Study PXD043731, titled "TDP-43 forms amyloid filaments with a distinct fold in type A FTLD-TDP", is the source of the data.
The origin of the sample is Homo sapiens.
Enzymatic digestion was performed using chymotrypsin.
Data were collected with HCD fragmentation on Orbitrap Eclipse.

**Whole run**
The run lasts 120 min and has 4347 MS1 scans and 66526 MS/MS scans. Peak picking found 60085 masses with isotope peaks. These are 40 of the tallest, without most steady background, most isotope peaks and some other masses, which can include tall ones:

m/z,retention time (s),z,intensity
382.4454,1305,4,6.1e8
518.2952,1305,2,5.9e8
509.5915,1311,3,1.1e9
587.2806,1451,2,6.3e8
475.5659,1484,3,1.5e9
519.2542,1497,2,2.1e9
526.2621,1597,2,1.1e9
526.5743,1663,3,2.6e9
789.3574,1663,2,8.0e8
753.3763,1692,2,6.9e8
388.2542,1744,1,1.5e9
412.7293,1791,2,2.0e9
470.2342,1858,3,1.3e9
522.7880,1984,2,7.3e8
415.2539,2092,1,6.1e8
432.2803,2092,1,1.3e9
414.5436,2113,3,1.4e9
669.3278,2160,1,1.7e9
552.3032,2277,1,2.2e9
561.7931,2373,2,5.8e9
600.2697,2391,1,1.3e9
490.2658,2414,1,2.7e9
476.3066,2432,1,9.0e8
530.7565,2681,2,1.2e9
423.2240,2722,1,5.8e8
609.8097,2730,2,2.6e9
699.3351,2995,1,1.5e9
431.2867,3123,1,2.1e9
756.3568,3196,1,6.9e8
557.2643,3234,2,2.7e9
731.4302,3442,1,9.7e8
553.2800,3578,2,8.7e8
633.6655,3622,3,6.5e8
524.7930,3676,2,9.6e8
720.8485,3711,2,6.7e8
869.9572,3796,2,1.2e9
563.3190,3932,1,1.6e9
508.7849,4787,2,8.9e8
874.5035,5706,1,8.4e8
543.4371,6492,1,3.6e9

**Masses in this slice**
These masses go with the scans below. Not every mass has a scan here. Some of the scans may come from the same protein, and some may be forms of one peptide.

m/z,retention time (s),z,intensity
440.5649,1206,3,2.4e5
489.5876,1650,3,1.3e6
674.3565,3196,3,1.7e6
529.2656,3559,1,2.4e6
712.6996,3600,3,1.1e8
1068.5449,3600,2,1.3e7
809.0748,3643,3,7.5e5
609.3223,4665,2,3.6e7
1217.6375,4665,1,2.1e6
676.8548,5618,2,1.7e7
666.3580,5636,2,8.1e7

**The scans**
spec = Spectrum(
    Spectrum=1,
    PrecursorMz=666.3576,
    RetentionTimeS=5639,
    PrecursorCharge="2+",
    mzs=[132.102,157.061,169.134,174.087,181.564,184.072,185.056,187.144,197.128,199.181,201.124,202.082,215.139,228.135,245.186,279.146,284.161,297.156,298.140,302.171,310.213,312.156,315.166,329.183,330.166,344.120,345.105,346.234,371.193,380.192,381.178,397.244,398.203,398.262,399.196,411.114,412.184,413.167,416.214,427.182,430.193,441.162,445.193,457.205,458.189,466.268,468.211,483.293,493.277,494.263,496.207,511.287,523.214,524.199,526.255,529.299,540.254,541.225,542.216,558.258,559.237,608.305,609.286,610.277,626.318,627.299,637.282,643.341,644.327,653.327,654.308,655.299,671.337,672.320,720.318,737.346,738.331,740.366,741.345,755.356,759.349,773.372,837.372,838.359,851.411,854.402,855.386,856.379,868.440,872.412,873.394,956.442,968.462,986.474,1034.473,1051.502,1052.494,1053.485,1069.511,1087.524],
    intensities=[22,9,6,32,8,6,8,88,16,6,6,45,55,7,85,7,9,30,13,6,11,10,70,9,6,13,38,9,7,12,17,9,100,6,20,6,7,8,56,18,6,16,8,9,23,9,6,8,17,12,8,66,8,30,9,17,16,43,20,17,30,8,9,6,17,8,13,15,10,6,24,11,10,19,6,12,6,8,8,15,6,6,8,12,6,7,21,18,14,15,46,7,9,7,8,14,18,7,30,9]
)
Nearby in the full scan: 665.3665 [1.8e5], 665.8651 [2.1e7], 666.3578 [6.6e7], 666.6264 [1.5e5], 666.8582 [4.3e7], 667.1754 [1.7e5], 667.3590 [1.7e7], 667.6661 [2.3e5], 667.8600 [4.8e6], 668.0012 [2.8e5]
Identified fragments:
mz,ion
132.10,y1+
174.09,a2+
184.07,b2-H2O+
185.06,b2-NH3+
187.14,internal LT-CO
197.13,internal LT-H2O
201.12,internal SL
202.08,b2+
215.14,internal LT
245.19,y2+
284.16,internal SLT-H2O
297.16,b3-H2O+
298.14,b3-NH3+
302.17,internal SLT
312.16,internal TIN[Deamidated]-H2O
315.17,b3+
330.17,internal TIN[Deamidated]
345.11,internal N[Deamidated]ND
346.23,y3+
398.20,b4-H2O+
416.21,b4+
458.19,internal IN[Deamidated]ND
511.29,b5-H2O+
529.30,b5+
626.32,b6-H2O+
627.30,b6-NH3+
644.33,b6+
741.35,b7-NH3+
855.39,b8-H2O+
873.39,b8+
968.46,b9-H2O+
986.47,b9+
1069.51,b10-H2O+
1087.52,b10+
Suggested sequence: NSLTIN[Deamidated]NDITLL, about even, 55%; NSLTINN[Deamidated]DITLL, about even, 40%
Same sequence; the site is what is uncertain.
From: Chymotrypsinogen A (P00766, Bos taurus), a common contaminant

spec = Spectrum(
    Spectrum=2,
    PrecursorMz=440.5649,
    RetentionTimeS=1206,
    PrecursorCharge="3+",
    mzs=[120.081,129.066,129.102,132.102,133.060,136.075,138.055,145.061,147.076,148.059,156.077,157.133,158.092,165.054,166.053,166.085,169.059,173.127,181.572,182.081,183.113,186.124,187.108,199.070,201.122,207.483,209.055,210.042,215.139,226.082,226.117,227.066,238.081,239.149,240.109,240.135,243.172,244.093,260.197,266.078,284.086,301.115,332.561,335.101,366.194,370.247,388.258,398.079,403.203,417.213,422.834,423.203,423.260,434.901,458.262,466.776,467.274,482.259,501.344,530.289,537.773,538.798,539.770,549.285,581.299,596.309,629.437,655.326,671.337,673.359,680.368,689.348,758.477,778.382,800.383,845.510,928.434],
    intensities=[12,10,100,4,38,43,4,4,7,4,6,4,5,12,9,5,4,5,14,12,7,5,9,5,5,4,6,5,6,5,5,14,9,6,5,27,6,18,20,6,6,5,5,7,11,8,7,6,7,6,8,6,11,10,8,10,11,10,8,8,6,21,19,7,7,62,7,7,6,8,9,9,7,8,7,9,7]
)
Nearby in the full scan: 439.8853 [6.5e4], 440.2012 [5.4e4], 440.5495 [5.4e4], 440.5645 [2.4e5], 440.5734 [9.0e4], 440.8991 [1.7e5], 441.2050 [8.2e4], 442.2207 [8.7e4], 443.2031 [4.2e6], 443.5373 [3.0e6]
Identified fragments:
mz,ion
132.10,y1+
226.08,b2-H2O+
227.07,b2-NH3+
243.17,y2-NH3+
244.09,b2+
260.20,y2+
284.09,b3-NH3+
301.12,b3+
370.25,y3-H2O+
388.26,y3+
423.26,y7++
458.26,y8-NH3++
466.78,y8++
467.27,y8++ isotope
501.34,y4+
530.29,y10-NH3++
538.80,y10++
629.44,y5+
758.48,y6+
845.51,y7+
Suggested sequence: DQGSSSEKIQKL, almost certain, 99%
From: Chymotrypsinogen A (P00766, Bos taurus), a common contaminant

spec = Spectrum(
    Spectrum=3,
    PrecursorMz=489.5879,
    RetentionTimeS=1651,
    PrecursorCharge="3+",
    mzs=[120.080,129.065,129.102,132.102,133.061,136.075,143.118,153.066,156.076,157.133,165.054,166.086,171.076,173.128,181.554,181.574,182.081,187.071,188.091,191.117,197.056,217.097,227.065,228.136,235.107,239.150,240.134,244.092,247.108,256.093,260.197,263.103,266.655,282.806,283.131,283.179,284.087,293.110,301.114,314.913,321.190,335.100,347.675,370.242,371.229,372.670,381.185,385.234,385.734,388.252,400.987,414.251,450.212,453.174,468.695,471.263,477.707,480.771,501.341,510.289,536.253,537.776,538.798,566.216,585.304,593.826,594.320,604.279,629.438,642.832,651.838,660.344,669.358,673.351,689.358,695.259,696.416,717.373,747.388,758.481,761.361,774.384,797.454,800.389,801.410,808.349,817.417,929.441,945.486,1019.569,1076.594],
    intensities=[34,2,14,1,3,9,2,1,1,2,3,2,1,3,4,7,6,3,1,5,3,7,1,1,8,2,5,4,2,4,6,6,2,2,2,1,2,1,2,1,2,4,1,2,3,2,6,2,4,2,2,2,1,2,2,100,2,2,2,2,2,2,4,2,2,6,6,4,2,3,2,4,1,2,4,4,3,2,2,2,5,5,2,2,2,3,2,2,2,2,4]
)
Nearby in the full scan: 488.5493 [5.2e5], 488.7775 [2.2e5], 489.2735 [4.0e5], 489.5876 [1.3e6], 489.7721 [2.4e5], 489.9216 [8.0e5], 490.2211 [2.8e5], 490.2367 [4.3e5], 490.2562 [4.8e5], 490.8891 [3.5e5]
Against scan 2, the neutral mass is about 147.07 Da heavier. The peaks in common include that scan's y1+, y2+, y3+, y4+, y5+, y6+ and y10++.
Identified fragments:
mz,ion
120.08,Imm-F
132.10,y1+
235.11,a2+
260.20,y2+
263.10,b2+
301.11,internal DQG
370.24,y3-H2O+
371.23,y3-NH3+
388.25,y3+
414.25,y7-H2O++
501.34,y4+
510.29,y9++
538.80,y10++
593.83,y11-H2O++
594.32,y11-NH3++
604.28,b11++
629.44,y5+
651.84,y12-NH3++
660.34,y12++
758.48,y6+
1019.57,y9+
1076.59,y10+
Suggested sequence: FDQGSSSEKIQKL, almost certain, 99%
From: Chymotrypsinogen A (P00766, Bos taurus), a common contaminant

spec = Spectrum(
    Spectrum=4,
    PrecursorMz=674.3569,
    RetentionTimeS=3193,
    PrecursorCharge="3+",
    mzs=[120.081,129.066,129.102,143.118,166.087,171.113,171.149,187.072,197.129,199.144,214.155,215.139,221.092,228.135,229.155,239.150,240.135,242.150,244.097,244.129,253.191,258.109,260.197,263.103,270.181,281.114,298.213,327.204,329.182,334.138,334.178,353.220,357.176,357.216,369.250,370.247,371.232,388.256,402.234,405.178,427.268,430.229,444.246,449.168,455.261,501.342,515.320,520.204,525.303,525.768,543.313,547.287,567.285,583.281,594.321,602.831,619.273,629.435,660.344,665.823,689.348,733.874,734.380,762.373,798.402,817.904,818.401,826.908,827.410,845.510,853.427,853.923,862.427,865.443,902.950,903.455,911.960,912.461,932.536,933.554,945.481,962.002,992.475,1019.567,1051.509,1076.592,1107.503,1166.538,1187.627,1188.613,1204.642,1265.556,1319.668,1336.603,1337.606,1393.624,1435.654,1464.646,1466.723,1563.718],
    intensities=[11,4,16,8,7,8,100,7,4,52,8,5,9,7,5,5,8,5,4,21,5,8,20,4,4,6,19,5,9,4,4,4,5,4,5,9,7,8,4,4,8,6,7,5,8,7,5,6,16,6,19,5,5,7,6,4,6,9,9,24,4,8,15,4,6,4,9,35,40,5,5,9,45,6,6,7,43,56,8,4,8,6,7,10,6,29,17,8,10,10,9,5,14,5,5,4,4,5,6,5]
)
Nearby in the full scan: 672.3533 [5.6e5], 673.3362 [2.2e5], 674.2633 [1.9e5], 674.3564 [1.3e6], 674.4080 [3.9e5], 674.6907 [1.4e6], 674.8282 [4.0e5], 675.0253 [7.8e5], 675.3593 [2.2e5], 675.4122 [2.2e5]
Compared with scan 3, this peptide measures about 554.31 Da heavier. Recurring here: that scan's y2+, y3+, y4+, y5+, y9+, y10+ and y12++.
Identified fragments:
mz,ion
120.08,Imm-F
129.07,internal AG
143.12,internal VA-CO
171.11,internal VA
171.15,a2+
187.07,internal GE
199.14,b2+
214.16,internal IQ-CO
228.14,internal VAG
242.15,internal IQ
258.11,internal AGE
260.20,y2+
263.10,internal FD
270.18,internal VVA
298.21,b3+
327.20,internal VVAG
334.14,internal GEF
357.18,internal VAGE
369.25,b4+
370.25,y3-H2O+
371.23,y3-NH3+
388.26,y3+
405.18,internal AGEF
449.17,internal GEFD
501.34,y4+
520.20,internal EFDQ
594.32,y11-NH3++
602.83,y11++
629.44,y5+
660.34,y12++
733.87,y13++
798.40,y14++
817.90,y15-H2O++
818.40,y15-NH3++
826.91,y15++
827.41,y15++ isotope
845.51,y7+
853.43,y16-H2O++
853.92,y16-NH3++
862.43,y16++
902.95,y17-H2O++
903.46,y17-NH3++
911.96,y17++
912.46,y17++ isotope
932.54,y8+
945.48,b9+
1019.57,y9+
1076.59,y10+
1187.63,y11-NH3+
1204.64,y11+
1319.67,y12+
Suggested sequence: VVVAGEFDQGSSSEKIQKL, almost certain, 99%
From: Chymotrypsinogen A (P00766, Bos taurus), a common contaminant

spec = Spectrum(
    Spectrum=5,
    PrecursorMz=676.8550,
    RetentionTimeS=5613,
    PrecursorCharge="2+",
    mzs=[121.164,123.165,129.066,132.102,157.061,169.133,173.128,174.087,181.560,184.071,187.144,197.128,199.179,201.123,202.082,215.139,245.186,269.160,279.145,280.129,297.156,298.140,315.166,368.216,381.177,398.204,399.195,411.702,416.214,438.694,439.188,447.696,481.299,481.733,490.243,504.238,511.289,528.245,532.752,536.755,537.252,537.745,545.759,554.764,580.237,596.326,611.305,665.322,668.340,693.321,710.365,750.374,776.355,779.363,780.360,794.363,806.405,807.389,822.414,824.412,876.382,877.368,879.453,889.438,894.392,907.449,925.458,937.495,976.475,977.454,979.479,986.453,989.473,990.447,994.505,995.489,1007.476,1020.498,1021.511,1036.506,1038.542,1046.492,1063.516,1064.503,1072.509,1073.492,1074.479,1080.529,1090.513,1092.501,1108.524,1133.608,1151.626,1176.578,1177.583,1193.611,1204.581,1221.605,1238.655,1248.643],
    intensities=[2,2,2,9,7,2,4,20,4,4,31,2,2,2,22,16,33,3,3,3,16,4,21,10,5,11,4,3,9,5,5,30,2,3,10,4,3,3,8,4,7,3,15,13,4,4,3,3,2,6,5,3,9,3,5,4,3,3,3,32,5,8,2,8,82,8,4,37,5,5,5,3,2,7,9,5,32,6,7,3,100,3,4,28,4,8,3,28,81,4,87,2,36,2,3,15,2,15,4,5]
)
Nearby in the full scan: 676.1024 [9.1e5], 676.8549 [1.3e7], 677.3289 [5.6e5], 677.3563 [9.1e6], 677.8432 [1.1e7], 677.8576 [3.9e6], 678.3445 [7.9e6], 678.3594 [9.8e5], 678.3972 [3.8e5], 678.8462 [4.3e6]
Identified fragments:
mz,ion
132.10,y1+
173.13,internal SL-CO
174.09,a2+
184.07,b2-H2O+
187.14,internal LT-CO
197.13,internal LT-H2O
201.12,internal SL
202.08,b2+
215.14,internal LT
245.19,y2+
297.16,b3-H2O+
298.14,b3-NH3+
315.17,b3+
398.20,b4-H2O+
416.21,b4+
511.29,b5-H2O+
596.33,y5+
668.34,precursor-NH3++
710.37,y6+
806.41,y7-H2O+
807.39,y7-NH3+
824.41,y7+
876.38,b8-H2O+
877.37,b8-NH3+
894.39,b8+
937.50,y8+
979.48,a9+
989.47,b9-H2O+
990.45,b9-NH3+
1007.48,b9+
1021.51,y9-NH3+
1038.54,y9+
1080.53,a10+
1090.51,b10-H2O+
1108.52,b10+
1133.61,y10-H2O+
1151.63,y10+
1193.61,a11+
1204.58,b11-NH3+
1221.61,b11+
1238.66,y11+
Suggested sequence: NSLTINNDITLL and a sodium ion in place of a proton (+21.982 Da), position not fixed by the fragments, highly likely, 90%
From: Chymotrypsinogen A (P00766, Bos taurus), a common contaminant

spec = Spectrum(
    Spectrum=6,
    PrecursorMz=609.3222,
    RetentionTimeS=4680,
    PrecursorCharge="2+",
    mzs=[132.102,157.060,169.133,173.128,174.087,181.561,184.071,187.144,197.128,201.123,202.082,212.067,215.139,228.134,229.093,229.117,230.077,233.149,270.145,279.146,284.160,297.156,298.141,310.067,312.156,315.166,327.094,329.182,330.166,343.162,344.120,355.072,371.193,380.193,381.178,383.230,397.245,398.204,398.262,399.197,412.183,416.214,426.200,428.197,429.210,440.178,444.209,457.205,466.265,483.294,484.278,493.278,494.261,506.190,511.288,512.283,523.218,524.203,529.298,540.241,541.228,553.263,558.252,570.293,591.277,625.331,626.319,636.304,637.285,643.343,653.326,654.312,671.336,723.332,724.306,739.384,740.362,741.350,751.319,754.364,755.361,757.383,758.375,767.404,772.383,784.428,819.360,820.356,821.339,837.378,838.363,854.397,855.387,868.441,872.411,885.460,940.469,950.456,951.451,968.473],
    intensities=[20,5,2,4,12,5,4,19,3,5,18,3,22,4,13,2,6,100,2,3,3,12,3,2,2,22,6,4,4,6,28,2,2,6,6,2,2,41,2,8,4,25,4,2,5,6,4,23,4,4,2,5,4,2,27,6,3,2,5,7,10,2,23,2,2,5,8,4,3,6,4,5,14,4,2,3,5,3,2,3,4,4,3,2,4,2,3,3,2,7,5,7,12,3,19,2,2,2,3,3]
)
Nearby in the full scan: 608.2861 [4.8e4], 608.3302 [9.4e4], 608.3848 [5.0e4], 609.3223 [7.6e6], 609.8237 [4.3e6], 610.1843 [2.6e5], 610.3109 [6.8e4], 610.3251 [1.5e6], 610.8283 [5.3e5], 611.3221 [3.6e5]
Compared with scan 5, the neutral mass is about 135.07 Da lighter. Shared peaks include scan 5's b2+, b3+, b4+ and y1+. Moved by the same mass: that scan's b9+ to 872.41 (b8+ here).
Identified fragments:
mz,ion
132.10,y1+
173.13,internal SL-CO
174.09,a2+
184.07,b2-H2O+
201.12,internal SL
202.08,b2+
215.14,y2-H2O+
228.13,internal IN
229.09,internal NN
229.12,internal DI
230.08,internal ND
233.15,y2+
297.16,b3-H2O+
298.14,b3-NH3+
312.16,internal DIT-H2O
315.17,b3+
329.18,internal TIN
330.17,internal DIT
343.16,internal NDI
344.12,internal NND
398.20,b4-H2O+
416.21,b4+
444.21,internal NDIT
457.21,internal INND
511.29,b5-H2O+
529.30,b5+
625.33,b6-H2O+
626.32,b6-NH3+
643.34,b6+
671.34,y6-H2O+
740.36,b7-NH3+
757.38,b7+
854.40,b8-H2O+
855.39,b8-NH3+
872.41,b8+
885.46,y8-H2O+
968.47,b9-NH3+
Suggested sequence: NSLTINNDITL, almost certain, 99%
From: Chymotrypsinogen A (P00766, Bos taurus), a common contaminant

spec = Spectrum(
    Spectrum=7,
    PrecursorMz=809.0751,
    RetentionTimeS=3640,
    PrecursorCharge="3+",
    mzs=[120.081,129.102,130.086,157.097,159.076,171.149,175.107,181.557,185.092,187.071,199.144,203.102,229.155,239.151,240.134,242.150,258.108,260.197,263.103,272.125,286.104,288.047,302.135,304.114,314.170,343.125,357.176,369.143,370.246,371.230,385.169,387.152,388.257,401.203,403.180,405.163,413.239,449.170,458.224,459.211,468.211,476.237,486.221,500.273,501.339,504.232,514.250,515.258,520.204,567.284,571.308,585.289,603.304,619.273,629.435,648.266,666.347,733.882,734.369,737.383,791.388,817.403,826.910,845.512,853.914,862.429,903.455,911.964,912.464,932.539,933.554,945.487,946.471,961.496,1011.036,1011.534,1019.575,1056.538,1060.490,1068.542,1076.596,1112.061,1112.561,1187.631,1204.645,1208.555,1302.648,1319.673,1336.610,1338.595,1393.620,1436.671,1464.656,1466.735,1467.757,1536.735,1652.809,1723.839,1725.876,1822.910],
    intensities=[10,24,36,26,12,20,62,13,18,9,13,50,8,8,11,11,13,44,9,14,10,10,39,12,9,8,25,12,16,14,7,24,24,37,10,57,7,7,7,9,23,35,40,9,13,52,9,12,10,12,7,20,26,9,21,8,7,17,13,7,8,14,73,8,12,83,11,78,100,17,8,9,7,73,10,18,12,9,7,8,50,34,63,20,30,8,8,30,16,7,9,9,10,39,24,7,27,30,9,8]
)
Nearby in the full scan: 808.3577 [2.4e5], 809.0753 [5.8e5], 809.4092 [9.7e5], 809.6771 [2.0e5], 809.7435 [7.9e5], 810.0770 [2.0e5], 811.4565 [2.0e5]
Against scan 4, the neutral mass is about 404.15 Da heavier. Recurring here: scan 4's y9+, y10+, y11+, y12+, y13++, y15++, y16++ and y17++. Moved by the same mass: scan 4's b2+ to 603.30 (b6+ here).
Identified fragments:
mz,ion
120.08,Imm-F
159.08,internal GE-CO
171.15,internal VV-CO
175.11,a2+
185.09,b2-H2O+
187.07,internal GE
199.14,internal VV
203.10,b2+
242.15,internal IQ
258.11,internal AGE
260.20,y2+
263.10,internal FD
272.13,b3-H2O+
286.10,internal TSD-H2O
302.14,internal SDV
304.11,internal TSD
314.17,internal DVV
357.18,internal VAGE
370.25,y3-H2O+
371.23,y3-NH3+
387.15,b4-H2O+
388.26,y3+
401.20,internal SDVV
403.18,internal TSDV
405.16,b4+
413.24,internal DVVV
449.17,internal GEFD
476.24,a5+
486.22,b5-H2O+
501.34,y4+
504.23,b5+
520.20,internal EFDQ
585.29,b6-H2O+
603.30,b6+
629.44,y5+
733.88,y13++
826.91,y15++
845.51,y7+
853.91,y16-NH3++
862.43,y16++
903.46,y17-NH3++
911.96,y17++
912.46,y17++ isotope
932.54,y8+
961.50,y18++
1011.04,y19++
1011.53,y19++ isotope
1019.58,y9+
1068.54,y20++
1076.60,y10+
1112.06,y21++
1112.56,y21++ isotope
1187.63,y11-NH3+
1204.65,y11+
1302.65,y12-NH3+
1319.67,y12+
1466.74,y13+
1652.81,y15+
1723.84,y16+
1822.91,y17+
Suggested sequence: TTSDVVVAGEFDQGSSSEKIQKL, almost certain, 99%
From: Chymotrypsinogen A (P00766, Bos taurus), a common contaminant

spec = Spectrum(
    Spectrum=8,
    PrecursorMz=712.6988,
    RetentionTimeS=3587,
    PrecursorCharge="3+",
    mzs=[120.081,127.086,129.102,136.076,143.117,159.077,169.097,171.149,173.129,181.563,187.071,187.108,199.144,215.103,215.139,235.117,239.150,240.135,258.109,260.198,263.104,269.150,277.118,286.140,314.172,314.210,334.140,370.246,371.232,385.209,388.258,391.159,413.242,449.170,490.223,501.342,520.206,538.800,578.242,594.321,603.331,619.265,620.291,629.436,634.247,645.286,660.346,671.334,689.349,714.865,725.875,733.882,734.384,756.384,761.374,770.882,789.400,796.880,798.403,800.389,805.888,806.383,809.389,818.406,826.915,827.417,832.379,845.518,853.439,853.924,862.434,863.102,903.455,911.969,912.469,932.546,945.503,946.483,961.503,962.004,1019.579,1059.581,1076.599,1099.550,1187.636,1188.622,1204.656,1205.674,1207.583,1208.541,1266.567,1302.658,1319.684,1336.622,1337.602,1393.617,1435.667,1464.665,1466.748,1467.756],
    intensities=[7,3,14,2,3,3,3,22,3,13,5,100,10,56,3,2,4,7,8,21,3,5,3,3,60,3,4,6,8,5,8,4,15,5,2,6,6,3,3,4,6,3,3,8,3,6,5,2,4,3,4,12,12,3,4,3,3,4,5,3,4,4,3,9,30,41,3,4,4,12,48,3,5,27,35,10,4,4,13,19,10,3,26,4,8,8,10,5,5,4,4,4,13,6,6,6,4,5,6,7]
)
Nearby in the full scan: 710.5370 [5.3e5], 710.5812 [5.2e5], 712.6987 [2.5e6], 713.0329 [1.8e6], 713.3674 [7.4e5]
Compared with scan 4, this peptide measures about 115.03 Da heavier. Shared peaks include that scan's y11+, y12+, y12++, y13++, y14++, y15++, y16++ and y17++. Moved by the same mass: scan 4's b2+ to 314.17 (b3+ here), b3+ to 413.24 (b4+ here).
Identified fragments:
mz,ion
120.08,Imm-F
159.08,internal GE-CO
171.15,internal VV-CO
187.07,internal GE
187.11,a2+
199.14,internal VV
215.10,b2+
258.11,internal AGE
260.20,y2+
263.10,internal FD
277.12,internal EF
314.17,b3+
334.14,internal GEF
370.25,y3-H2O+
371.23,y3-NH3+
388.26,y3+
413.24,b4+
449.17,internal GEFD
501.34,y4+
520.21,internal EFDQ
538.80,y10++
594.32,y11-NH3++
629.44,y5+
660.35,y12++
733.88,y13++
734.38,y13++ isotope
789.40,y14-H2O++
798.40,y14++
818.41,y15-NH3++
826.92,y15++
827.42,y15++ isotope
845.52,y7+
853.92,y16-NH3++
862.43,y16++
903.46,y17-NH3++
911.97,y17++
912.47,y17++ isotope
932.55,y8+
961.50,y18++
962.00,y18++ isotope
1019.58,y9+
1059.58,y10-NH3+
1076.60,y10+
1187.64,y11-NH3+
1204.66,y11+
1302.66,y12-NH3+
1319.68,y12+
1466.75,y13+
1467.76,y13+ isotope
Suggested sequence: DVVVAGEFDQGSSSEKIQKL, almost certain, 99%
From: Chymotrypsinogen A (P00766, Bos taurus), a common contaminant

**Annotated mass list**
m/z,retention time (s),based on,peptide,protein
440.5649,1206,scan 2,DQGSSSEKIQKL,"Chymotrypsinogen A (P00766) of Bos taurus, a contaminant"
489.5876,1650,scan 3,FDQGSSSEKIQKL,"Chymotrypsinogen A (P00766) of Bos taurus, a contaminant"
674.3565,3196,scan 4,VVVAGEFDQGSSSEKIQKL,"Chymotrypsinogen A (P00766) of Bos taurus, a contaminant"
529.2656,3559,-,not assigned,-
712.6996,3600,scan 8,DVVVAGEFDQGSSSEKIQKL,"Chymotrypsinogen A (P00766) of Bos taurus, a contaminant"
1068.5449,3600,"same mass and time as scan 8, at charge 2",DVVVAGEFDQGSSSEKIQKL,"Chymotrypsinogen A (P00766) of Bos taurus, a contaminant"
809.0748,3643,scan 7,TTSDVVVAGEFDQGSSSEKIQKL,"Chymotrypsinogen A (P00766) of Bos taurus, a contaminant"
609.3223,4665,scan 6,NSLTINNDITL,"Chymotrypsinogen A (P00766) of Bos taurus, a contaminant"
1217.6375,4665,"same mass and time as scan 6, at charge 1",NSLTINNDITL,"Chymotrypsinogen A (P00766) of Bos taurus, a contaminant"
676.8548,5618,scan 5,NSLTINNDITLL with a sodium ion in place of a proton (+21.982 Da) (unlocalised),"Chymotrypsinogen A (P00766) of Bos taurus, a contaminant"
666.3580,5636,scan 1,NSLTIN[Deamidated]NDITLL (site uncertain),"Chymotrypsinogen A (P00766) of Bos taurus, a contaminant"

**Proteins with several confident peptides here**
- Scans 1, 2, 3, 4, 5, 6, 7 and 8: 7 peptides of Chymotrypsinogen A (P00766, Bos taurus), a common contaminant. These scans cover residues 61-83 and 95-106 of its 245 residues.